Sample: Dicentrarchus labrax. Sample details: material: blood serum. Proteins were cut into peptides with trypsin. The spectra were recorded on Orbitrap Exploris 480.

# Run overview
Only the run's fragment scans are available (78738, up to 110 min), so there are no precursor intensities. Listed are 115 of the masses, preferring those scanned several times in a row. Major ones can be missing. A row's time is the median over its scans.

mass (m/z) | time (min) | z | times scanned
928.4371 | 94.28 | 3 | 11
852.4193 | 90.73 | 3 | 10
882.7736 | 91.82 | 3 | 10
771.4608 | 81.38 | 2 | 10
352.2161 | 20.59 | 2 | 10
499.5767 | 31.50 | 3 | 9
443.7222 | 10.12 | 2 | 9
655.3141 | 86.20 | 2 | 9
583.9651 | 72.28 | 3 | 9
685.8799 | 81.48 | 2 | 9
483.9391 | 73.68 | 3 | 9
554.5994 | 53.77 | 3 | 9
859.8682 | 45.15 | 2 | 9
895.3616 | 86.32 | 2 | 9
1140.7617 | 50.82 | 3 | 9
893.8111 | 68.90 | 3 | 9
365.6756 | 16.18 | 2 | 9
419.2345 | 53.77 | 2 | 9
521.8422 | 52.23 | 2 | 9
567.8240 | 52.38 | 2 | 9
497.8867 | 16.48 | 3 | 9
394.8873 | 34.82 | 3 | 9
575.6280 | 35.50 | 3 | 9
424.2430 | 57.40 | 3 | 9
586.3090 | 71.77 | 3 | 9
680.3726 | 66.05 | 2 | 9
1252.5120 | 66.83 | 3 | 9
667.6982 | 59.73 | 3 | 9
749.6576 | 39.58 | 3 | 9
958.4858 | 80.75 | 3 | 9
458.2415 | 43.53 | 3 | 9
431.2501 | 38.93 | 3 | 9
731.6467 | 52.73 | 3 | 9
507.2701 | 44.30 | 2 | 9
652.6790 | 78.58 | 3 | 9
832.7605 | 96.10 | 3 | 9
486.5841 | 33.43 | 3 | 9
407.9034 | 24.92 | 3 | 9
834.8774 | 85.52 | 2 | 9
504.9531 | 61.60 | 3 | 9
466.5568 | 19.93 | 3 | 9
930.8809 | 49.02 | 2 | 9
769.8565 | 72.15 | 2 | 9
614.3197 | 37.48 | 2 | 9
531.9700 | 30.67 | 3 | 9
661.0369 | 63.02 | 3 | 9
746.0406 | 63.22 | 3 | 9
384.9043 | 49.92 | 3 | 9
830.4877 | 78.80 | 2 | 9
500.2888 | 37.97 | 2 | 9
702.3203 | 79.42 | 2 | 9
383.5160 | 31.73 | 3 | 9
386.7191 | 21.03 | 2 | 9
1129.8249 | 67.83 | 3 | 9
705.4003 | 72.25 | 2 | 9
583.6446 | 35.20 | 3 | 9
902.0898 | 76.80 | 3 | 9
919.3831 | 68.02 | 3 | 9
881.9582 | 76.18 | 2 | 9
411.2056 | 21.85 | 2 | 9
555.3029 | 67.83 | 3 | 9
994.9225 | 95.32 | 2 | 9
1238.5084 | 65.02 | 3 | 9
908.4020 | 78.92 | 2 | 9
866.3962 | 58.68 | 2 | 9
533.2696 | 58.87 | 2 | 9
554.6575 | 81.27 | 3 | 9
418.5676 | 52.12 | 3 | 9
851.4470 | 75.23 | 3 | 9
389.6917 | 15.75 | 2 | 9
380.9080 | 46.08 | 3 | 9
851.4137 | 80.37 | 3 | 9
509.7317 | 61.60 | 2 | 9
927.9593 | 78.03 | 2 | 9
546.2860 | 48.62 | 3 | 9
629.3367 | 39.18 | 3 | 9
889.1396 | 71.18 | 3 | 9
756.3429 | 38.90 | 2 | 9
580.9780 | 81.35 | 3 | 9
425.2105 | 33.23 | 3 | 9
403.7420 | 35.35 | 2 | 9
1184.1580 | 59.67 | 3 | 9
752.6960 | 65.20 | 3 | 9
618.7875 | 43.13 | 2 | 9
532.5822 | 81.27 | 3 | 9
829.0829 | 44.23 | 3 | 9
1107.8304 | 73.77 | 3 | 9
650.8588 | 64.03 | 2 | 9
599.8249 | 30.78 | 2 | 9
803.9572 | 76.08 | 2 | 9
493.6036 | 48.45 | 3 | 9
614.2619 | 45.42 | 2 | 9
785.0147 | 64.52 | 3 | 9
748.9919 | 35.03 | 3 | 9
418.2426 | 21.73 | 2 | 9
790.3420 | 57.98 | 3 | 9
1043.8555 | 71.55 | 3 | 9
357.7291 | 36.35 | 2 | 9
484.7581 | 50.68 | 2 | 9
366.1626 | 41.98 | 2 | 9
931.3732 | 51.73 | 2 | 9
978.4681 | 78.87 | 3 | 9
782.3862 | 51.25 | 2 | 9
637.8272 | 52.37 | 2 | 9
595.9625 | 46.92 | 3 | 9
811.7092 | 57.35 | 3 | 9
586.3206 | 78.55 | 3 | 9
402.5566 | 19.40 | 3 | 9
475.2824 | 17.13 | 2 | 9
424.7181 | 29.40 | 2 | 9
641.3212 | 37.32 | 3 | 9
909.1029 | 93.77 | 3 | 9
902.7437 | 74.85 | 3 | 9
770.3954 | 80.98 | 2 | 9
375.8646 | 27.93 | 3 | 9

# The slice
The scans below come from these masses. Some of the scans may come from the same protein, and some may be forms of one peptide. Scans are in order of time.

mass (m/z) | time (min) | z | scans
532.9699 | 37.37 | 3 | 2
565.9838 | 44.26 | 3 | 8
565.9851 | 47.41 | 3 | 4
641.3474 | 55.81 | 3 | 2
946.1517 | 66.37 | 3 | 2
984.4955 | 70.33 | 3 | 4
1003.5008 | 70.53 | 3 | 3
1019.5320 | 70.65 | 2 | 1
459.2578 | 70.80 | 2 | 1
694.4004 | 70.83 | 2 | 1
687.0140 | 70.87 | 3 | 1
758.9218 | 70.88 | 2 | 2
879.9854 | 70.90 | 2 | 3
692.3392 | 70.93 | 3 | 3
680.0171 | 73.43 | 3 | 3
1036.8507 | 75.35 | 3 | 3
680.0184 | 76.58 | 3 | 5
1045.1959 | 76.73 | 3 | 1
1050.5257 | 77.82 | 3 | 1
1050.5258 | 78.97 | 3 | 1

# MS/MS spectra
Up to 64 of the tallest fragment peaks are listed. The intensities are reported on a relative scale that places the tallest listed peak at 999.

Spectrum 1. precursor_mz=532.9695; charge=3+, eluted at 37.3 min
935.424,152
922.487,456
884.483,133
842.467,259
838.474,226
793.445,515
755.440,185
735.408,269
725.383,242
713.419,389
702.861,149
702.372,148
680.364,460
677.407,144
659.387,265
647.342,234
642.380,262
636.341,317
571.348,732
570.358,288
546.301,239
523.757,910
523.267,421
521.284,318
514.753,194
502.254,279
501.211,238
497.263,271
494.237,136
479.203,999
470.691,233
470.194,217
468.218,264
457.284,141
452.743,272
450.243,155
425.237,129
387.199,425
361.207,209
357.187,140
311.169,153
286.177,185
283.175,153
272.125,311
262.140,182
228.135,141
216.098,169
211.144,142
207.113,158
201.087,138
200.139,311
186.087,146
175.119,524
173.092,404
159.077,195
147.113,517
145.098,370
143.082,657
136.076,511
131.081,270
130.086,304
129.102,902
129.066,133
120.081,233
Proposed sequence: KVATGLGQEAAPLVDK
Est. probability: 0.99
Matched peaks: y_1-H2O+ = 129.102; y_1-NH3+ = 130.086; y_1+ = 147.113; b_2-NH3+ = 211.144; internal GLG = 228.135; y_2+ = 262.140; internal EAA = 272.125; y_5++ = 286.177; y_3+ = 361.207; internal PLVD = 425.237; b_5+ = 457.284; b_6+ = 570.358; y_5+ = 571.348; y_6+ = 642.380; b_14-H2O++ = 659.387; y_7+ = 713.419; b_8+ = 755.440; y_8+ = 842.467; b_9+ = 884.483

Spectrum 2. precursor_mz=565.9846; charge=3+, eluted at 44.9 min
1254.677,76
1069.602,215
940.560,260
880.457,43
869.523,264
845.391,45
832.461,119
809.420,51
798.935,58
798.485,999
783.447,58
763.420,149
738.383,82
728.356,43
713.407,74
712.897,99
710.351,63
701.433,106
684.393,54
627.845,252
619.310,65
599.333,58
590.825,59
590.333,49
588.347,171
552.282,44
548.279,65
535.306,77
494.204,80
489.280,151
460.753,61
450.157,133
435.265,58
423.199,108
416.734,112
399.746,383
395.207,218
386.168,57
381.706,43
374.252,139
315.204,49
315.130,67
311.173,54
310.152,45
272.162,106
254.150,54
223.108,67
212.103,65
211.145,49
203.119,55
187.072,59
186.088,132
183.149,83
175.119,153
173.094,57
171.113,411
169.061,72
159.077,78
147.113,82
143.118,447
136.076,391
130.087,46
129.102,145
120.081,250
Proposed sequence: VATGLGQEAAPLVDKAR
Est. probability: 0.99
Matched peaks: a_2+ = 143.118; internal TG = 159.077; b_2+ = 171.113; internal AT = 173.094; y_1+ = 175.119; internal PL-CO = 183.149; internal GQ = 186.088; internal PL = 211.145; b_3-H2O+ = 254.150; b_3+ = 272.162; b_4-H2O+ = 311.173; internal GQE = 315.130; y_3+ = 374.252; internal GQEA = 386.168; y_7++ = 399.746; y_8++ = 435.265; y_4+ = 489.280; y_10++ = 535.306; y_5+ = 588.347; y_11-H2O++ = 590.333; y_11-NH3++ = 590.825; y_11++ = 599.333; y_12++ = 627.845; y_13++ = 684.393; y_6+ = 701.433; y_14++ = 712.897; b_8-H2O+ = 738.383; y_15++ = 763.420; y_7+ = 798.485; y_16++ = 798.935; b_9-H2O+ = 809.420; y_8+ = 869.523; b_10-H2O+ = 880.457; y_9+ = 940.560; y_10+ = 1069.602; y_12+ = 1254.677

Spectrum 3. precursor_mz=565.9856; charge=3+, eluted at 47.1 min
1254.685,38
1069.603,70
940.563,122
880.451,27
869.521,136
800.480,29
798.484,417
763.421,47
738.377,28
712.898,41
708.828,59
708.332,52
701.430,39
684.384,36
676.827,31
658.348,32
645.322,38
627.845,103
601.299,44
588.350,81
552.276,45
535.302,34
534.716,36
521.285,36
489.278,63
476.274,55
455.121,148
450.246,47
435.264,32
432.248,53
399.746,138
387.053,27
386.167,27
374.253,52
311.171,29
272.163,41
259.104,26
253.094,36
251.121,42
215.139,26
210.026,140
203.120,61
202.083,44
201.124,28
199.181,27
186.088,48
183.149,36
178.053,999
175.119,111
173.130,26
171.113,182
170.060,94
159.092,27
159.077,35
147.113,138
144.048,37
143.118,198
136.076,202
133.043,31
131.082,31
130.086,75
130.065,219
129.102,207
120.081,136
Same precursor as scan 2, but 2 min later. Recurring here: that scan's y_9+, y_10+, y_10++, y_12+, y_12++, y_13++, y_14++ and y_15++.
Proposed sequence: VATGLGQEAAPLVDKAR
Est. probability: 0.99
Matched peaks: a_2+ = 143.118; b_2+ = 171.113; y_1+ = 175.119; b_3+ = 272.163; b_4-H2O+ = 311.171; y_3+ = 374.253; internal GQEA = 386.167; y_7++ = 399.746; y_8++ = 435.264; y_4+ = 489.278; y_10++ = 535.302; y_5+ = 588.350; y_12++ = 627.845; y_13++ = 684.384; y_6+ = 701.430; y_14++ = 712.898; b_8-H2O+ = 738.377; y_15++ = 763.421; y_7+ = 798.484; y_8+ = 869.521; b_10-H2O+ = 880.451; y_9+ = 940.563; y_10+ = 1069.603; y_12+ = 1254.685

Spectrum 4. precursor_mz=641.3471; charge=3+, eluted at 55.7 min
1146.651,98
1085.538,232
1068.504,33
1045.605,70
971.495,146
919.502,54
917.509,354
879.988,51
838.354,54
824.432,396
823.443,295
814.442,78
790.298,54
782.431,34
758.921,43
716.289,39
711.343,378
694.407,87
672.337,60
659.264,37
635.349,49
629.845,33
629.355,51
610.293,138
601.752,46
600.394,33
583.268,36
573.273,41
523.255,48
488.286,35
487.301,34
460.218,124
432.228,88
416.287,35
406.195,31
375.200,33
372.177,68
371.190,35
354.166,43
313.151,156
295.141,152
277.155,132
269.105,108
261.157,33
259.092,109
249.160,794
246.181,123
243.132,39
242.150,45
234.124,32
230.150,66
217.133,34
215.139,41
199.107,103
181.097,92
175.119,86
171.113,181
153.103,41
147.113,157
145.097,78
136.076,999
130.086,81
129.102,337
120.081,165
Proposed sequence: YIEELQTKPEFQAVVK
Est. probability: 0.99
Matched peaks: imm(F) = 120.081; y_1-H2O+ = 129.102; y_1-NH3+ = 130.086; imm(Y) = 136.076; y_1+ = 147.113; internal AV = 171.113; internal IE-CO = 215.139; internal TK = 230.150; internal LQ = 242.150; internal IE = 243.132; y_2+ = 246.181; a_2+ = 249.160; internal EE = 259.092; b_2+ = 277.155; internal IEE-H2O = 354.166; internal ELQ = 371.190; internal IEE = 372.177; b_3+ = 406.195; y_4+ = 416.287; precursor-H2O+++ = 635.349; internal PEFQAV = 672.337; y_12++ = 694.407; y_13++ = 758.921; y_14-H2O++ = 814.442; y_14++ = 823.443; y_15++ = 879.988; y_8+ = 917.509; y_9+ = 1045.605; y_10+ = 1146.651

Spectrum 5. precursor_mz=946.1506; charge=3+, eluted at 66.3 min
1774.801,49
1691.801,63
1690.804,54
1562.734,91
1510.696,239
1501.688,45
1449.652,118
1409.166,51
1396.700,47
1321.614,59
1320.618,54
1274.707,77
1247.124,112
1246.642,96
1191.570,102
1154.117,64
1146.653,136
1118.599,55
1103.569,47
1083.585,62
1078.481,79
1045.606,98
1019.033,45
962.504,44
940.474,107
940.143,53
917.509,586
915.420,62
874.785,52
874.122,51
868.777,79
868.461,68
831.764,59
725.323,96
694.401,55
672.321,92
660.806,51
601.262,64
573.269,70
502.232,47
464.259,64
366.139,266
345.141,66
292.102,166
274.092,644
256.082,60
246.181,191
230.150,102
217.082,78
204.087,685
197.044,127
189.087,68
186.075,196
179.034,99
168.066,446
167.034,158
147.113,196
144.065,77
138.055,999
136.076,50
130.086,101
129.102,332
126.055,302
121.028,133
Relative to scan 4, the neutral mass is about 914.41 Da heavier. Recurring here: scan 4's y_1+, y_2+, y_8+, y_9+, y_10+ and y_12++. Moved by the same mass: that scan's b_2+ to 1191.570 (b_11+ here), b_3+ to 1320.618 (b_12+ here).
Proposed sequence: SEQGQAAKDYIEELQTKPEFQAVVK
Est. probability: 0.99
Matched peaks: y_1-H2O+ = 129.102; y_1-NH3+ = 130.086; imm(Y) = 136.076; y_1+ = 147.113; a_2+ = 189.087; b_2+ = 217.082; y_2+ = 246.181; b_3+ = 345.141; internal PEFQ = 502.232; internal PEFQA = 573.269; b_6+ = 601.262; b_12++ = 660.806; y_12++ = 694.401; b_13++ = 725.323; y_23+++ = 874.122; b_9+ = 915.420; y_8+ = 917.509; precursor-H2O+++ = 940.143; precursor-NH3+++ = 940.474; y_17++ = 1019.033; y_9+ = 1045.606; b_10+ = 1078.481; y_19++ = 1118.599; y_10+ = 1146.653; y_20++ = 1154.117; b_11+ = 1191.570; y_11+ = 1274.707; b_12+ = 1320.618; b_12+ isotope = 1321.614; b_13+ = 1449.652; b_14+ = 1562.734; b_15+ = 1690.804; b_15+ isotope = 1691.801; b_16-NH3+ = 1774.801

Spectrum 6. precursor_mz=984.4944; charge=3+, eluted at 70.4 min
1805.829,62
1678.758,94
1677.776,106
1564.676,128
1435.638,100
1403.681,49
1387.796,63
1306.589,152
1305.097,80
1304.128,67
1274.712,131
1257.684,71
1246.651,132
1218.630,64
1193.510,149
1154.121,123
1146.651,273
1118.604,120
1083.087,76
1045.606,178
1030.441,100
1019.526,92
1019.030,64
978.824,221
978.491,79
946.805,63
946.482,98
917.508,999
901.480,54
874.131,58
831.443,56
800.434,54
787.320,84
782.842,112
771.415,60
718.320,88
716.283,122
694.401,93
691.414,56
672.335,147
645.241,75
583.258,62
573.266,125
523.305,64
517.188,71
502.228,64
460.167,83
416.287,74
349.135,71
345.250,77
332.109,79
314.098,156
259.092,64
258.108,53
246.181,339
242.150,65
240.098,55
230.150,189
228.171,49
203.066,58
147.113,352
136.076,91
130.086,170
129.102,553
Compared with scan 5, this peptide measures about 115.03 Da heavier. Shared peaks include scan 5's y_9+, y_10+, y_11+, y_12++, y_17++, y_19++, y_20++ and y_23+++. Shifted by that mass: scan 5's b_2+ to 332.109 (b_3+ here), b_3+ to 460.167 (b_4+ here), b_6+ to 716.283 (b_7+ here), b_9+ to 1030.441 (b_10+ here), b_10+ to 1193.510 (b_11+ here).
Proposed sequence: DSEQGQAAKDYIEELQTKPEFQAVVK
Est. probability: 0.99
Matched peaks: y_1-H2O+ = 129.102; y_1-NH3+ = 130.086; imm(Y) = 136.076; y_1+ = 147.113; b_2+ = 203.066; y_2-H2O+ = 228.171; internal TK = 230.150; internal EQ-H2O = 240.098; internal LQ = 242.150; y_2+ = 246.181; internal EQ = 258.108; internal EE = 259.092; b_3-H2O+ = 314.098; b_3+ = 332.109; y_3+ = 345.250; y_4+ = 416.287; b_4+ = 460.167; internal PEFQ = 502.228; b_5+ = 517.188; y_9++ = 523.305; internal PEFQA = 573.266; b_6+ = 645.241; internal PEFQAV = 672.335; y_6+ = 691.414; y_12++ = 694.401; b_7+ = 716.283; b_13++ = 718.320; b_14++ = 782.842; b_8+ = 787.320; y_23+++ = 874.131; y_8+ = 917.508; precursor-H2O+++ = 978.491; precursor-NH3+++ = 978.824; y_17++ = 1019.030; y_17++ isotope = 1019.526; b_10+ = 1030.441; y_9+ = 1045.606; y_18++ = 1083.087; y_19++ = 1118.604; y_10+ = 1146.651; y_20++ = 1154.121; b_11+ = 1193.510; y_22++ = 1246.651; y_11-NH3+ = 1257.684; y_11+ = 1274.712; b_12+ = 1306.589; y_12+ = 1387.796; b_13+ = 1435.638; b_14+ = 1564.676; b_15+ = 1677.776; b_16+ = 1805.829

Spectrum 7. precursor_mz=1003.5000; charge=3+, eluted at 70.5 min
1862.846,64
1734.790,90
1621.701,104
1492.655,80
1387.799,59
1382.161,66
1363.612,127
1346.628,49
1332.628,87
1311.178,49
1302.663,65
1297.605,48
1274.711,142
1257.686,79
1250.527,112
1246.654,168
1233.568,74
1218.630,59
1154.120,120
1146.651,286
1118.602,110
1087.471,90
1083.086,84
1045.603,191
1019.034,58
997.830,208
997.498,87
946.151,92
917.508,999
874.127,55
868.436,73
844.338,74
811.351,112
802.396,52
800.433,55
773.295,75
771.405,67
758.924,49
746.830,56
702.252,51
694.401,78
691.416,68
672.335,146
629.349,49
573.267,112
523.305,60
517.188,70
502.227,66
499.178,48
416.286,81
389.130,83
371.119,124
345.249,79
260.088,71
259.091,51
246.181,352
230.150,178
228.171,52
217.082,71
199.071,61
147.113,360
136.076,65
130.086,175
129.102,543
Against scan 6, the neutral mass is about 57.02 Da heavier. The peaks in common include that scan's y_11+, y_12+, y_12++, y_17++, y_18++, y_19++, y_20++ and y_22++. Shifted by that mass: that scan's b_2+ to 260.088 (b_3+ here), b_3+ to 389.130 (b_4+ here), b_4+ to 517.188 (b_5+ here), b_8+ to 844.338 (b_9+ here), b_10+ to 1087.471 (b_11+ here).
Proposed sequence: GDSEQGQAAKDYIEELQTKPEFQAVVK
Est. probability: 0.99
Matched peaks: y_1-H2O+ = 129.102; y_1-NH3+ = 130.086; imm(Y) = 136.076; y_1+ = 147.113; internal SE-H2O = 199.071; internal SE = 217.082; y_2-H2O+ = 228.171; internal TK = 230.150; y_2+ = 246.181; internal EE = 259.091; b_3+ = 260.088; y_3+ = 345.249; b_4-H2O+ = 371.119; b_4+ = 389.130; y_4+ = 416.286; b_5-H2O+ = 499.178; internal PEFQ = 502.227; b_5+ = 517.188; y_9++ = 523.305; internal PEFQA = 573.267; y_11-NH3++ = 629.349; internal PEFQAV = 672.335; y_6+ = 691.416; y_12++ = 694.401; b_14++ = 746.830; y_13++ = 758.924; b_15++ = 811.351; b_9+ = 844.338; y_8+ = 917.508; y_25+++ = 946.151; precursor-H2O+++ = 997.498; precursor-NH3+++ = 997.830; y_17++ = 1019.034; y_9+ = 1045.603; y_18++ = 1083.086; b_11+ = 1087.471; y_19++ = 1118.602; y_10+ = 1146.651; y_20++ = 1154.120; y_22++ = 1246.654; b_12+ = 1250.527; y_11-NH3+ = 1257.686; y_11+ = 1274.711; b_24++ = 1332.628; b_13+ = 1363.612; b_25++ = 1382.161; y_12+ = 1387.799; b_14+ = 1492.655; b_15+ = 1621.701; b_16+ = 1734.790; b_17+ = 1862.846

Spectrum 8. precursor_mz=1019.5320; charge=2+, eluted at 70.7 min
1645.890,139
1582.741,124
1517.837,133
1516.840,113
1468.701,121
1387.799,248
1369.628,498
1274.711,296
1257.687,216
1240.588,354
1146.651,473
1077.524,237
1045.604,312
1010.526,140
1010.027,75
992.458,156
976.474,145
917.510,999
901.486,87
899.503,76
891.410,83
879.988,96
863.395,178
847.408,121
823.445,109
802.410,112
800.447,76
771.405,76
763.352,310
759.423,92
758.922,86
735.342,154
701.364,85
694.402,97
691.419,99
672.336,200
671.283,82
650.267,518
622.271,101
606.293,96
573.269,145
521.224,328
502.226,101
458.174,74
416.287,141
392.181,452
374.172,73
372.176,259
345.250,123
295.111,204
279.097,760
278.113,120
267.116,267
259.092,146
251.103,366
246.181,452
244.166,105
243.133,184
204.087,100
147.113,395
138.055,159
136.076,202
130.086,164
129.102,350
Proposed sequence: DYIEELQTKPEFQAVVK with an M+1 precursor
Est. probability: 0.99
Matched peaks: y_1-H2O+ = 129.102; y_1-NH3+ = 130.086; imm(Y) = 136.076; y_1+ = 147.113; internal IE = 243.133; y_2+ = 246.181; a_2+ = 251.103; internal EE = 259.092; b_2+ = 279.097; y_3+ = 345.250; internal IEE = 372.176; b_3-H2O+ = 374.172; b_3+ = 392.181; y_4+ = 416.287; internal PEFQ = 502.226; b_4+ = 521.224; internal PEFQA = 573.269; a_5+ = 622.271; b_5+ = 650.267; internal PEFQAV = 672.336; y_6+ = 691.419; y_12++ = 694.402; y_13++ = 758.922; y_13++ isotope = 759.423; b_6+ = 763.352; y_14++ = 823.445; y_15++ = 879.988; b_7+ = 891.410; y_8-H2O+ = 899.503; y_8+ = 917.510; b_8+ = 992.458; precursor-H2O++ = 1010.027; precursor-NH3++ = 1010.526; y_9+ = 1045.604; y_10+ = 1146.651; y_11-NH3+ = 1257.687; y_11+ = 1274.711; y_12+ = 1387.799; y_13+ = 1516.840; y_13+ isotope = 1517.837; y_14+ = 1645.890

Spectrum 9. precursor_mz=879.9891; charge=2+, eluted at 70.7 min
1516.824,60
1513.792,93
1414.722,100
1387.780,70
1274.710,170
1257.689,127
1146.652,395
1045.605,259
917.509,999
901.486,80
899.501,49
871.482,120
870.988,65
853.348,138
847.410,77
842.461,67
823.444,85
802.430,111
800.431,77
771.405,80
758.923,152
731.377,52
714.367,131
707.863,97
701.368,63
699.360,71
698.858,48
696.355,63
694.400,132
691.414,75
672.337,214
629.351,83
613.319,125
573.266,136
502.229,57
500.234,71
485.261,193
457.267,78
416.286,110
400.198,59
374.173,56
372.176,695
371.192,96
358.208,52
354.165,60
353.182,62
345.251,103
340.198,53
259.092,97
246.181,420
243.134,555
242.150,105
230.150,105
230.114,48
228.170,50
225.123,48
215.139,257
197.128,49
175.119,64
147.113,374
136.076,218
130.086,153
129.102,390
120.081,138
Relative to scan 4, the neutral mass is about 163.06 Da lighter. The peaks in common include that scan's y_2+, y_4+, y_8+, y_9+, y_10+, y_12++, y_13++ and y_14++. Shifted by that mass: scan 4's b_3+ to 243.134 (b_2+ here).
Proposed sequence: IEELQTKPEFQAVVK
Est. probability: 0.99
Matched peaks: imm(F) = 120.081; y_1-H2O+ = 129.102; y_1-NH3+ = 130.086; y_1+ = 147.113; a_2+ = 215.139; b_2-H2O+ = 225.123; y_2-H2O+ = 228.170; internal QT = 230.114; internal TK = 230.150; internal LQ = 242.150; b_2+ = 243.134; y_2+ = 246.181; internal EE = 259.092; internal QTK-H2O = 340.198; y_3+ = 345.251; internal ELQ-H2O = 353.182; b_3-H2O+ = 354.165; internal QTK = 358.208; internal ELQ = 371.192; b_3+ = 372.176; internal PEF = 374.173; y_4+ = 416.286; a_4+ = 457.267; b_4+ = 485.261; internal EELQ = 500.234; internal PEFQ = 502.229; internal PEFQA = 573.266; b_5+ = 613.319; y_11-NH3++ = 629.351; internal PEFQAV = 672.337; y_6+ = 691.414; y_12++ = 694.400; b_6-H2O+ = 696.355; b_12-H2O++ = 698.858; b_12-H2O++ isotope = 699.360; b_12++ = 707.863; b_6+ = 714.367; y_13++ = 758.923; y_14++ = 823.444; b_7+ = 842.461; precursor-H2O++ = 870.988; precursor-H2O++ isotope = 871.482; y_8-H2O+ = 899.501; y_8+ = 917.509; y_9+ = 1045.605; y_10+ = 1146.652; y_11-NH3+ = 1257.689; y_11+ = 1274.710; b_12+ = 1414.722; b_13+ = 1513.792; y_13+ = 1516.824

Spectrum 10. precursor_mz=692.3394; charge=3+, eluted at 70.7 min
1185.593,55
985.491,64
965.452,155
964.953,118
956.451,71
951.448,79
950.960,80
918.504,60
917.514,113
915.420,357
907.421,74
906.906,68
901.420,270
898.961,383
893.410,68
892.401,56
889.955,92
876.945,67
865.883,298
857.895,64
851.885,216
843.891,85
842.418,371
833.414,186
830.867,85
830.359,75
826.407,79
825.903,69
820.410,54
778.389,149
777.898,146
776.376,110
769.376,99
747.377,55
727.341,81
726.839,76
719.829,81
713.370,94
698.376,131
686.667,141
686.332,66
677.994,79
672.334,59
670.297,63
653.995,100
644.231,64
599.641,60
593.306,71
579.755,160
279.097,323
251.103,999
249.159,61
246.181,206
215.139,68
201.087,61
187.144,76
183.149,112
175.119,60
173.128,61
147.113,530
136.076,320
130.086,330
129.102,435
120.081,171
Compared with scan 4, this peptide measures about 152.98 Da heavier. Shared peaks include scan 4's y_1+, y_2+ and y_8+.
Proposed sequence: DYIEELQTKPEFQAVVK with a calcium ion in place of two protons (+37.947 Da); the site is not settled
Est. probability: 0.90
Matched peaks: imm(F) = 120.081; y_1-H2O+ = 129.102; y_1-NH3+ = 130.086; imm(Y) = 136.076; y_1+ = 147.113; y_3++ = 173.128; y_2+ = 246.181; a_2+ = 251.103; b_2+ = 279.097; b_9++ = 579.755; y_15+++ = 599.641; y_16+++ = 653.995; internal PEFQAV = 672.334; precursor-H2O+++ = 686.332; precursor-NH3+++ = 686.667; y_13-NH3++ = 769.376; y_13++ = 777.898; b_13++ = 830.359; b_13++ isotope = 830.867; y_14-H2O++ = 833.414; y_14++ = 842.418; b_14++ = 865.883; y_15-H2O++ = 889.955; y_15++ = 898.961; b_15-NH3++ = 906.906; b_15++ = 915.420; y_8+ = 917.514; b_16++ = 964.953; b_16++ isotope = 965.452

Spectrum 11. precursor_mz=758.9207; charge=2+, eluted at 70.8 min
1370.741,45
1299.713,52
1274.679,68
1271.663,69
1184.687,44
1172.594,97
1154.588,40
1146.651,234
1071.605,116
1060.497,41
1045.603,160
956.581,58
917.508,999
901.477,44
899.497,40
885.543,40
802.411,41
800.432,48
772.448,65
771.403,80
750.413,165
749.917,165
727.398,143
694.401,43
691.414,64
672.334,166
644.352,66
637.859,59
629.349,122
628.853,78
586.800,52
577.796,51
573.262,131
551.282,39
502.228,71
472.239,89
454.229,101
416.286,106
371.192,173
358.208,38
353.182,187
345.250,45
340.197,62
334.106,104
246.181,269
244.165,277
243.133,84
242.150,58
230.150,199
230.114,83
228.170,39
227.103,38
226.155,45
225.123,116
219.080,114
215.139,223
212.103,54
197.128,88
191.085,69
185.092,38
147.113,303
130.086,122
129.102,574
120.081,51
Relative to scan 9, the neutral mass is about 242.14 Da lighter. The peaks in common include scan 9's y_2+, y_3+, y_4+, y_6+, y_8+, y_9+, y_10+ and y_12++. Moved by the same mass, divided by the ion's charge: that scan's b_5+ to 371.192 (b_3+ here), b_6+ to 472.239 (b_4+ here), b_12+ to 1172.594 (b_10+ here), b_12++ to 586.800 (b_10++ here), b_13+ to 1271.663 (b_11+ here).
Proposed sequence: ELQTKPEFQAVVK
Est. probability: 0.99
Matched peaks: imm(F) = 120.081; y_1-H2O+ = 129.102; y_1-NH3+ = 130.086; y_1+ = 147.113; internal QT-H2O = 212.103; a_2+ = 215.139; b_2-H2O+ = 225.123; internal KP = 226.155; internal PE = 227.103; y_2-H2O+ = 228.170; internal QT = 230.114; internal TK = 230.150; internal LQ = 242.150; b_2+ = 243.133; y_2+ = 246.181; internal QTK-H2O = 340.197; y_3+ = 345.250; b_3-H2O+ = 353.182; internal QTK = 358.208; b_3+ = 371.192; y_4+ = 416.286; b_4-H2O+ = 454.229; b_4+ = 472.239; internal PEFQ = 502.228; b_9++ = 551.282; internal PEFQA = 573.262; b_10-H2O++ = 577.796; b_10++ = 586.800; y_11-H2O++ = 628.853; y_11-NH3++ = 629.349; y_11++ = 637.859; internal PEFQAV = 672.334; y_6+ = 691.414; y_12++ = 694.401; precursor-H2O++ = 749.917; precursor-NH3++ = 750.413; y_8-H2O+ = 899.497; y_8+ = 917.508; y_9+ = 1045.603; y_10+ = 1146.651; b_10-H2O+ = 1154.588; b_10+ = 1172.594; b_11+ = 1271.663; b_12+ = 1370.741

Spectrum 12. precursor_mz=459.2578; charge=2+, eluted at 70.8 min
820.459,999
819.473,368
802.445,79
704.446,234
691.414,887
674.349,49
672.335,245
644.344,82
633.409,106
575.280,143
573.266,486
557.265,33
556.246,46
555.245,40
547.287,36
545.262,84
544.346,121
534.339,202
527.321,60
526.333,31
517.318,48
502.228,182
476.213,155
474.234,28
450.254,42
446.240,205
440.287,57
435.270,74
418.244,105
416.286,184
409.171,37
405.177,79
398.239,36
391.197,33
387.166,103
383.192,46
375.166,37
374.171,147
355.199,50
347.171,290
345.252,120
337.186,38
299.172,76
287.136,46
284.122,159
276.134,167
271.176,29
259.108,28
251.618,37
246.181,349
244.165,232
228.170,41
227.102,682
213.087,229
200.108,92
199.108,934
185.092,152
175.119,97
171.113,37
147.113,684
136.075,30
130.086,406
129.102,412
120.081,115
Against scan 11, this peptide measures about 599.33 Da lighter. The peaks in common include scan 11's y_1+, y_2+, y_3+, y_4+ and y_6+. Moved by the same mass: that scan's b_10+ to 573.266 (b_5+ here), b_11+ to 672.335 (b_6+ here).
Proposed sequence: PEFQAVVK
Est. probability: 0.99
Matched peaks: imm(F) = 120.081; y_1-H2O+ = 129.102; y_1-NH3+ = 130.086; y_1+ = 147.113; internal AV = 171.113; a_2+ = 199.108; b_2+ = 227.102; y_2-H2O+ = 228.170; y_2+ = 246.181; internal FQ = 276.134; internal QAV = 299.172; y_3+ = 345.252; internal FQA = 347.171; b_3+ = 374.171; internal EFQ-H2O = 387.166; internal QAVV = 398.239; internal EFQ = 405.177; y_4+ = 416.286; internal FQAV = 446.240; precursor-H2O++ = 450.254; a_4+ = 474.234; internal EFQA = 476.213; b_4+ = 502.228; y_5-NH3+ = 527.321; y_5+ = 544.346; b_5+ = 573.266; a_6+ = 644.344; b_6+ = 672.335; y_6+ = 691.414; y_7-H2O+ = 802.445; y_7+ = 820.459

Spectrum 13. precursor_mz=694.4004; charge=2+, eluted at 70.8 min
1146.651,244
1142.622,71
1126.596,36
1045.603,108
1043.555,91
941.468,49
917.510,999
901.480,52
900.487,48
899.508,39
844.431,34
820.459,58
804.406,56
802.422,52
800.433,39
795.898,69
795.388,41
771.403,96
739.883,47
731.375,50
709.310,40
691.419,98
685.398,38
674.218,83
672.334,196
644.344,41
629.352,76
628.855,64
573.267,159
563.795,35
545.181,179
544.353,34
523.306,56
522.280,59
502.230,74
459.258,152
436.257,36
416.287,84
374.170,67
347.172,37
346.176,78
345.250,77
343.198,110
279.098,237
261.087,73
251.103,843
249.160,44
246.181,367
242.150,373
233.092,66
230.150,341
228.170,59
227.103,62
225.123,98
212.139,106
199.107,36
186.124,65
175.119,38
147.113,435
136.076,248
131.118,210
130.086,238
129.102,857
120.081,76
Compared with scan 11, the neutral mass is about 129.04 Da lighter. Recurring here: that scan's y_1+, y_2+, y_3+, y_4+, y_6+, y_8+, y_9+ and y_10+. Shifted by that mass, divided by the ion's charge: that scan's b_3+ to 242.150 (b_2+ here), b_4+ to 343.198 (b_3+ here), b_10+ to 1043.555 (b_9+ here), b_10++ to 522.280 (b_9++ here), b_11+ to 1142.622 (b_10+ here).
Proposed sequence: LQTKPEFQAVVK
Est. probability: 0.99
Matched peaks: imm(F) = 120.081; y_1-H2O+ = 129.102; y_1-NH3+ = 130.086; y_1+ = 147.113; internal PE-CO = 199.107; internal TK-H2O = 212.139; b_2-NH3+ = 225.123; internal PE = 227.103; y_2-H2O+ = 228.170; internal TK = 230.150; b_2+ = 242.150; y_2+ = 246.181; b_3+ = 343.198; y_3+ = 345.250; internal FQA = 347.172; internal PEF = 374.170; y_4+ = 416.287; y_8++ = 459.258; internal PEFQ = 502.230; b_9++ = 522.280; y_9++ = 523.306; internal PEFQA = 573.267; y_11-H2O++ = 628.855; y_11-NH3++ = 629.352; internal PEFQAV = 672.334; precursor-H2O++ = 685.398; y_6+ = 691.419; y_7+ = 820.459; y_8-H2O+ = 899.508; y_8-NH3+ = 900.487; y_8+ = 917.510; b_9+ = 1043.555; y_9+ = 1045.603; b_10+ = 1142.622; y_10+ = 1146.651

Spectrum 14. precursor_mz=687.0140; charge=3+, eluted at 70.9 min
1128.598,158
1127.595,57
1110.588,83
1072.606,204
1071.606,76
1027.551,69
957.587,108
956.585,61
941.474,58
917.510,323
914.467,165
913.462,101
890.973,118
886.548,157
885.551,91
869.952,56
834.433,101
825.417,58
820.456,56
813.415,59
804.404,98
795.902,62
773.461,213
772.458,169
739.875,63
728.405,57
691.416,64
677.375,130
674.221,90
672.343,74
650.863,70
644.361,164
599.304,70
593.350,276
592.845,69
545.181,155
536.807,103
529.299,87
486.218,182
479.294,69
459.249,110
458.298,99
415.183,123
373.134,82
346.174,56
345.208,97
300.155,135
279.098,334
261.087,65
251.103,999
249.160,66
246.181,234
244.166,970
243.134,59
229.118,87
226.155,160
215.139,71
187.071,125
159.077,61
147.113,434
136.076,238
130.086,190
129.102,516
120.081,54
Proposed sequence: DYIEELQTKPEFQAVVK plus a sodium ion in place of a proton (+21.982 Da), site not determined
Est. probability: 0.40
Other possibilities: other 0.60
Matched peaks: imm(F) = 120.081; y_1-H2O+ = 129.102; y_1-NH3+ = 130.086; imm(Y) = 136.076; y_1+ = 147.113; y_2+ = 246.181; a_2+ = 251.103; b_2-H2O+ = 261.087; b_2+ = 279.098; y_6+ = 691.416; y_7+ = 820.456; y_14++ = 834.433; y_15++ = 890.973; y_8+ = 917.510

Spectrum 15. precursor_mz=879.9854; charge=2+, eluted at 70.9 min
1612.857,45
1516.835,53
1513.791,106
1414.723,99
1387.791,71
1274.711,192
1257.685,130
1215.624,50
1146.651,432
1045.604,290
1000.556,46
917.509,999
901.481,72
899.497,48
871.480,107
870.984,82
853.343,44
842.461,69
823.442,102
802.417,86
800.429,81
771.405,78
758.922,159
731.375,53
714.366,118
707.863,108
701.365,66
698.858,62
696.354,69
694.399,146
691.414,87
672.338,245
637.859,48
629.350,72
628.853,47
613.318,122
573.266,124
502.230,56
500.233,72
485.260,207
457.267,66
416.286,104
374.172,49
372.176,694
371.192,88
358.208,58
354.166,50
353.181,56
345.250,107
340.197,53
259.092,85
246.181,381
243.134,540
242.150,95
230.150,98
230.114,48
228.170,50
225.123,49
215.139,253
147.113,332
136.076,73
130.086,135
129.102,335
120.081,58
The same precursor as scan 9 and at about the same time. The peaks in common include scan 9's y_8+, y_9+, y_10+, y_11+, y_12++, y_13+, y_13++ and y_14++.
Proposed sequence: IEELQTKPEFQAVVK
Est. probability: 0.99
Matched peaks: imm(F) = 120.081; y_1-H2O+ = 129.102; y_1-NH3+ = 130.086; y_1+ = 147.113; a_2+ = 215.139; b_2-H2O+ = 225.123; y_2-H2O+ = 228.170; internal QT = 230.114; internal TK = 230.150; internal LQ = 242.150; b_2+ = 243.134; y_2+ = 246.181; internal EE = 259.092; internal QTK-H2O = 340.197; y_3+ = 345.250; internal ELQ-H2O = 353.181; b_3-H2O+ = 354.166; internal QTK = 358.208; internal ELQ = 371.192; b_3+ = 372.176; internal PEF = 374.172; y_4+ = 416.286; a_4+ = 457.267; b_4+ = 485.260; internal EELQ = 500.233; internal PEFQ = 502.230; internal PEFQA = 573.266; b_5+ = 613.318; y_11-H2O++ = 628.853; y_11-NH3++ = 629.350; y_11++ = 637.859; internal PEFQAV = 672.338; y_6+ = 691.414; y_12++ = 694.399; b_6-H2O+ = 696.354; b_12-H2O++ = 698.858; b_12++ = 707.863; b_6+ = 714.366; y_13++ = 758.922; y_14++ = 823.442; b_7+ = 842.461; precursor-H2O++ = 870.984; precursor-NH3++ = 871.480; y_8-H2O+ = 899.497; y_8+ = 917.509; y_9+ = 1045.604; y_10+ = 1146.651; b_10+ = 1215.624; y_11-NH3+ = 1257.685; y_11+ = 1274.711; y_12+ = 1387.791; b_12+ = 1414.723; b_13+ = 1513.791; y_13+ = 1516.835; b_14+ = 1612.857

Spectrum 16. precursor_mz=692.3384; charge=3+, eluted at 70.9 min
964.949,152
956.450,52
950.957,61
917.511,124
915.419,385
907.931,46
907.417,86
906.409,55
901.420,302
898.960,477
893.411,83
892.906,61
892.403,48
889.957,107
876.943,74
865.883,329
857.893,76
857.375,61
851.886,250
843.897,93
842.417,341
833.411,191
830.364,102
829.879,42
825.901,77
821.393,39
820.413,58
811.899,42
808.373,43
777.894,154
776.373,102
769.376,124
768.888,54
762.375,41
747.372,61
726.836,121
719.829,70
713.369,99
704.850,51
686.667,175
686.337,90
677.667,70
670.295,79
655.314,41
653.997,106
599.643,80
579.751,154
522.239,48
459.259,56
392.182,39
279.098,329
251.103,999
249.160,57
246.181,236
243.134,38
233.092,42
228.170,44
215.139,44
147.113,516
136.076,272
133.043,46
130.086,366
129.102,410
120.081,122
Proposed sequence: unassigned

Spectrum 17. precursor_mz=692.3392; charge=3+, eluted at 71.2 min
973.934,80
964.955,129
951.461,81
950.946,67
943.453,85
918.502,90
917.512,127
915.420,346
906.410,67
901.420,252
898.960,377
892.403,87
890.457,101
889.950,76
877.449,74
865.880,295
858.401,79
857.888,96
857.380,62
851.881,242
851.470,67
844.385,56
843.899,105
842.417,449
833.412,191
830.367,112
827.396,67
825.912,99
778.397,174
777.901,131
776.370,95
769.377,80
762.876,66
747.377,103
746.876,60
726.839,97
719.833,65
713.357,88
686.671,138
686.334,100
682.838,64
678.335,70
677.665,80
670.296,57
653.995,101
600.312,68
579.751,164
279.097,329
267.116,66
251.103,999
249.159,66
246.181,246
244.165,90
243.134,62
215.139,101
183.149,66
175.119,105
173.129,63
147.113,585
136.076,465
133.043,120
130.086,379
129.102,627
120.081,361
The same precursor as scan 10 and at about the same time. Recurring here: that scan's y_1+, y_2+, y_3++, y_8+, y_13++, y_14++, y_15++ and y_16+++.
Proposed sequence: DYIEELQTKPEFQAVVK with a calcium ion in place of two protons (+37.947 Da) (unlocalised)
Est. probability: 0.90
Matched peaks: imm(F) = 120.081; y_1-H2O+ = 129.102; y_1-NH3+ = 130.086; imm(Y) = 136.076; y_1+ = 147.113; y_3++ = 173.129; internal IE-CO = 215.139; internal IE = 243.134; y_2+ = 246.181; a_2+ = 251.103; b_2+ = 279.097; b_9++ = 579.751; y_16+++ = 653.995; precursor-H2O+++ = 686.334; precursor-NH3+++ = 686.671; y_13-NH3++ = 769.377; y_13++ = 777.901; y_13++ isotope = 778.397; b_13++ = 830.367; y_14-H2O++ = 833.412; y_14++ = 842.417; b_14-NH3++ = 857.380; b_14-NH3++ isotope = 857.888; b_14++ = 865.880; y_15-H2O++ = 889.950; y_15-NH3++ = 890.457; y_15++ = 898.960; b_15-H2O++ = 906.410; b_15++ = 915.420; y_8+ = 917.512; b_16++ = 964.955

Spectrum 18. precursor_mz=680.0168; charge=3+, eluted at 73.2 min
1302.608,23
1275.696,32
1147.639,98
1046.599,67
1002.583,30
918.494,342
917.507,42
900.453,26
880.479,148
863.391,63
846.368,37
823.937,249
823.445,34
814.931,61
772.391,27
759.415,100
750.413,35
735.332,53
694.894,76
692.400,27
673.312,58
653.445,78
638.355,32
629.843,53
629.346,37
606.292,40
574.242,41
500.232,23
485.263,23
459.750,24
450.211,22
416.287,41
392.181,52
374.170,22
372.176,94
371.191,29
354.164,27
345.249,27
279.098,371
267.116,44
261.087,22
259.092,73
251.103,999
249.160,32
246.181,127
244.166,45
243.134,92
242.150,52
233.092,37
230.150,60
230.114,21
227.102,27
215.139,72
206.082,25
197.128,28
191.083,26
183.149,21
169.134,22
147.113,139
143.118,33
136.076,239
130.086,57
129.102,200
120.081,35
Against scan 17, the neutral mass is about 36.97 Da lighter. Shared peaks include scan 17's b_2+, y_1+ and y_2+. Shifted by that mass, divided by the ion's charge: that scan's y_13++ to 759.415, y_14++ to 823.937, y_15++ to 880.479.
Proposed sequence: DYIEELQTKPEFQ[Deamidated]AVVK
Est. probability: 0.98
Matched peaks: imm(F) = 120.081; y_1-H2O+ = 129.102; y_1-NH3+ = 130.086; imm(Y) = 136.076; y_1+ = 147.113; internal IE-CO = 215.139; internal PE = 227.102; internal QT = 230.114; internal TK = 230.150; internal LQ = 242.150; internal IE = 243.134; y_2+ = 246.181; a_2+ = 251.103; internal EE = 259.092; b_2-H2O+ = 261.087; b_2+ = 279.098; y_3+ = 345.249; internal IEE-H2O = 354.164; internal ELQ = 371.191; internal IEE = 372.176; b_3-H2O+ = 374.170; b_3+ = 392.181; y_4+ = 416.287; y_8++ = 459.750; internal IEEL = 485.263; internal EELQ = 500.232; y_11-H2O++ = 629.346; y_11-NH3++ = 629.843; y_11++ = 638.355; y_6+ = 692.400; y_12++ = 694.894; y_13-H2O++ = 750.413; y_13++ = 759.415; y_14-H2O++ = 814.931; y_14++ = 823.937; y_15++ = 880.479; y_8+ = 918.494; y_9+ = 1046.599; y_10+ = 1147.639; y_11+ = 1275.696

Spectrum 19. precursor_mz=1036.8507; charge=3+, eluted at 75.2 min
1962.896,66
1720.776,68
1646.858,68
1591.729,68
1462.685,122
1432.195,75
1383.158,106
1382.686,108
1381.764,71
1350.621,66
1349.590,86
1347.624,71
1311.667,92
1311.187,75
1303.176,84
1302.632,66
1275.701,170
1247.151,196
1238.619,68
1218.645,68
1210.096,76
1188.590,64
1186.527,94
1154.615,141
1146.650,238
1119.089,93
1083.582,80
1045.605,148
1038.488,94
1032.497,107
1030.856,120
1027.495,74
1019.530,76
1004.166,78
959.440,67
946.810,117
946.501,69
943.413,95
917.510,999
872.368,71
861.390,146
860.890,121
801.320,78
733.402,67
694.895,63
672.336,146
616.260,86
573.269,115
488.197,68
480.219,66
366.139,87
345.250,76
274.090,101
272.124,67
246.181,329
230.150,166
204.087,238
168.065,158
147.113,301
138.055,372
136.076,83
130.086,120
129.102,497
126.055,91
Relative to scan 18, the neutral mass is about 1070.50 Da heavier. Recurring here: that scan's y_1+, y_2+, y_3+, y_11+ and y_12++. Moved by the same mass: that scan's b_2+ to 1349.590 (b_13+ here), b_3+ to 1462.685 (b_14+ here).
Proposed sequence: VGDSEQGQAAKDYIEELQ[Deamidated]TKPEFQAVVK
Est. probability: 0.99
Matched peaks: a_2+ = 129.102; y_1-NH3+ = 130.086; imm(Y) = 136.076; y_1+ = 147.113; internal TK = 230.150; y_2+ = 246.181; b_3+ = 272.124; y_3+ = 345.250; b_5+ = 488.197; internal PEFQA = 573.269; b_6+ = 616.260; internal PEFQAV = 672.336; y_12++ = 694.895; b_16++ = 860.890; b_16++ isotope = 861.390; b_9+ = 872.368; y_8+ = 917.510; b_10+ = 943.413; y_17++ = 1019.530; precursor-H2O+++ = 1030.856; y_9+ = 1045.605; y_18++ = 1083.582; y_19++ = 1119.089; y_10+ = 1146.650; y_20++ = 1154.615; b_12+ = 1186.527; y_21++ = 1218.645; y_22-NH3++ = 1238.619; y_22++ = 1247.151; y_11+ = 1275.701; y_23++ = 1311.187; b_13+ = 1349.590; b_26++ = 1432.195; b_14+ = 1462.685; b_15+ = 1591.729; y_14+ = 1646.858; b_16+ = 1720.776; b_18+ = 1962.896

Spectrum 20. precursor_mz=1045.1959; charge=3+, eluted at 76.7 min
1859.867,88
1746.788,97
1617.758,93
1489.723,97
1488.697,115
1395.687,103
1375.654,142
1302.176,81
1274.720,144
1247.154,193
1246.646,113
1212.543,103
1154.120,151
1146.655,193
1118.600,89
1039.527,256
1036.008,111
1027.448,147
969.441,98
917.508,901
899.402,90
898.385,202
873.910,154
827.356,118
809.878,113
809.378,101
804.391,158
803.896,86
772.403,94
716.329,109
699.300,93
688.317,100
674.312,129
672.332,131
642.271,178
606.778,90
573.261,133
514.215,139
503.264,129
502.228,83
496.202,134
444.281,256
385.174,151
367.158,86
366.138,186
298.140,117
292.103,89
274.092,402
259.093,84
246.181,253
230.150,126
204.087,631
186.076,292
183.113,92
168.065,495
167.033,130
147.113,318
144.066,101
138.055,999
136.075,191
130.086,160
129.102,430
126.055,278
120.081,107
Against scan 19, this peptide measures about 25.04 Da heavier. The peaks in common include scan 19's y_1+, y_2+, y_8+ and y_10+.
Proposed sequence: [Delta:H(2)C(2)]-VGDSEQGQAAKDYIEELQTKPEFQAVVK
Est. probability: 0.80
Other possibilities: other 0.20
Matched peaks: imm(F) = 120.081; y_1-H2O+ = 129.102; y_1-NH3+ = 130.086; imm(Y) = 136.075; y_1+ = 147.113; b_2+ = 183.113; internal TK = 230.150; y_2+ = 246.181; internal EE = 259.093; b_3+ = 298.140; b_4-H2O+ = 367.158; b_4+ = 385.174; b_5-H2O+ = 496.202; internal PEFQ = 502.228; b_5+ = 514.215; b_12++ = 606.778; b_6+ = 642.271; b_13++ = 688.317; b_7+ = 699.300; b_15++ = 809.378; b_15++ isotope = 809.878; b_8+ = 827.356; b_16++ = 873.910; b_9+ = 898.385; y_8+ = 917.508; b_10+ = 969.441; precursor-NH3+++ = 1039.527; y_19++ = 1118.600; y_10+ = 1146.655; y_20++ = 1154.120; b_12+ = 1212.543; y_22++ = 1246.646; y_22++ isotope = 1247.154; y_11+ = 1274.720; y_23-NH3++ = 1302.176; b_14+ = 1488.697; b_15+ = 1617.758; b_16+ = 1746.788; b_17+ = 1859.867

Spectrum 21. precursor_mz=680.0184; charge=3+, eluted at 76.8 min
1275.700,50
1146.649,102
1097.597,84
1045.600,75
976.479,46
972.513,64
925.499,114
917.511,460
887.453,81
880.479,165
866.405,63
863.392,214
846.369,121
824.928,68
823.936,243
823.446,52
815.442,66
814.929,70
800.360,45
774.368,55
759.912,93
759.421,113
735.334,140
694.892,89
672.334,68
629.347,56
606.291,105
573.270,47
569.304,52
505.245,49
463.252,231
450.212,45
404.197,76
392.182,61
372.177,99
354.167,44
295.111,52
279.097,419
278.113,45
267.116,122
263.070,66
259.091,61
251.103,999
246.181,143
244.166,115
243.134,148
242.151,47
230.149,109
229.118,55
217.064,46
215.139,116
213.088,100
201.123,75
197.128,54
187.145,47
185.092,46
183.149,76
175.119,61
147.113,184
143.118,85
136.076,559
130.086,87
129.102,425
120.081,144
The same precursor as scan 18, but 4 min later. A modification may sit on another residue here, which would move the fragments between the two sites. Recurring here: that scan's b_3+, y_1+, y_2+, y_11+, y_12++, y_13++, y_14++ and y_15++.
Proposed sequence: DYIEELQ[Deamidated]TKPEFQAVVK
Est. probability: 0.98
Matched peaks: imm(F) = 120.081; y_1-H2O+ = 129.102; y_1-NH3+ = 130.086; imm(Y) = 136.076; y_1+ = 147.113; internal IE-CO = 215.139; internal TK = 230.149; internal IE = 243.134; y_2+ = 246.181; a_2+ = 251.103; internal EE = 259.091; b_2+ = 279.097; internal IEE-H2O = 354.167; internal IEE = 372.177; b_3+ = 392.182; internal PEFQA = 573.270; y_11-H2O++ = 629.347; internal PEFQAV = 672.334; y_12++ = 694.892; y_13++ = 759.421; y_14-H2O++ = 814.929; y_14++ = 823.936; y_15++ = 880.479; y_8+ = 917.511; y_9+ = 1045.600; y_10+ = 1146.649; y_11+ = 1275.700

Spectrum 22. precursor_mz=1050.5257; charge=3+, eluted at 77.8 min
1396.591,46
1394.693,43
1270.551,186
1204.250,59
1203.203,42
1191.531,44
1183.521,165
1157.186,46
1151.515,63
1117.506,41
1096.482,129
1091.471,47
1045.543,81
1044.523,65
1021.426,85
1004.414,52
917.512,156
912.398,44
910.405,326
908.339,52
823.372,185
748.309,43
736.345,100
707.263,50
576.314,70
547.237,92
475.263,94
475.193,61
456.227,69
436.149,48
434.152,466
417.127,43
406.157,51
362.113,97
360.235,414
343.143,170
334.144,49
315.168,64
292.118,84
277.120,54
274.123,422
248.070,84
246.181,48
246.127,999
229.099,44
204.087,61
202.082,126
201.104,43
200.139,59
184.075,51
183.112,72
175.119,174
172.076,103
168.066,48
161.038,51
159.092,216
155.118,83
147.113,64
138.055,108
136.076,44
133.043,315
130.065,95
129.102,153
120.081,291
Proposed sequence: none found

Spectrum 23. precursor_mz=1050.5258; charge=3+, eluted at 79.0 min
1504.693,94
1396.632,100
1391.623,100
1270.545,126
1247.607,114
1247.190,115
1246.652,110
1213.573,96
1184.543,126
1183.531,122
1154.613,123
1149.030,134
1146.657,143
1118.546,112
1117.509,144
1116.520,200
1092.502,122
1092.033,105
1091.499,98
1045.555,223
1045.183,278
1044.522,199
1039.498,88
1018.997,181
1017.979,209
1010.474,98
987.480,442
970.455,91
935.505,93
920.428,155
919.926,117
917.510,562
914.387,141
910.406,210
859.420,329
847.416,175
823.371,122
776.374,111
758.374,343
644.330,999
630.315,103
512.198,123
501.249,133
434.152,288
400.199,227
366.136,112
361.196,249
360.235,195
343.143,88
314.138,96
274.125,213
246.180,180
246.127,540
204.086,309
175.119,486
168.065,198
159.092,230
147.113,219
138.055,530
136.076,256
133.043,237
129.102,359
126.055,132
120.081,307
Proposed sequence: unknown

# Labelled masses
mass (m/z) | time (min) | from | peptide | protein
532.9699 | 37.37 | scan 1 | KVATGLGQEAAPLVDK | apoa2
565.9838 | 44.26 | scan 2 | VATGLGQEAAPLVDKAR | apoa2
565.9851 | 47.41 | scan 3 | VATGLGQEAAPLVDKAR | apoa2
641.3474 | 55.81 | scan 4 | YIEELQTKPEFQAVVK | apoa2
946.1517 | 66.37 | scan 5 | SEQGQAAKDYIEELQTKPEFQAVVK | apoa2
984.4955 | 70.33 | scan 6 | DSEQGQAAKDYIEELQTKPEFQAVVK | apoa2
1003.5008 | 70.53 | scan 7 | GDSEQGQAAKDYIEELQTKPEFQAVVK | apoa2
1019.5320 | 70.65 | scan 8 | DYIEELQTKPEFQAVVK with an M+1 precursor | apoa2
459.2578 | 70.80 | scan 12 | PEFQAVVK | apoa2
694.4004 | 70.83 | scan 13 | LQTKPEFQAVVK | apoa2
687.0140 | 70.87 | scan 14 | DYIEELQTKPEFQAVVK with a sodium ion in place of a proton (+21.982 Da) (unlocalised) (only a guess) | apoa2, if the peptide is right
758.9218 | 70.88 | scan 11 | ELQTKPEFQAVVK | apoa2
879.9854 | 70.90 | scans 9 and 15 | IEELQTKPEFQAVVK | apoa2
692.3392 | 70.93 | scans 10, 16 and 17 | DYIEELQTKPEFQAVVK with a calcium ion in place of two protons (+37.947 Da) (unlocalised) | apoa2
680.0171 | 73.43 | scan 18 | DYIEELQTKPEFQ[Deamidated]AVVK | apoa2
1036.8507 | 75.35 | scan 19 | VGDSEQGQAAKDYIEELQ[Deamidated]TKPEFQAVVK | apoa2
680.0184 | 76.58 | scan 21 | DYIEELQ[Deamidated]TKPEFQAVVK | apoa2
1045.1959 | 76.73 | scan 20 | [Delta:H(2)C(2)]-VGDSEQGQAAKDYIEELQTKPEFQAVVK (uncertain) | apoa2, if the peptide is right
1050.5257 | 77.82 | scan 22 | unassigned | -
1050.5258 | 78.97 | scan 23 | unassigned | -

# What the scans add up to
- Scans 1, 2, 3, 4, 5, 6, 7, 8, 9, 10, 11, 12, 13, 15, 17, 18, 19 and 21: 12 peptides of Apolipoprotein A-II (apoa2, A0A8C4DAE6). These scans cover residues 62-106 of its 143 residues. Scans 14 and 20 may belong here too.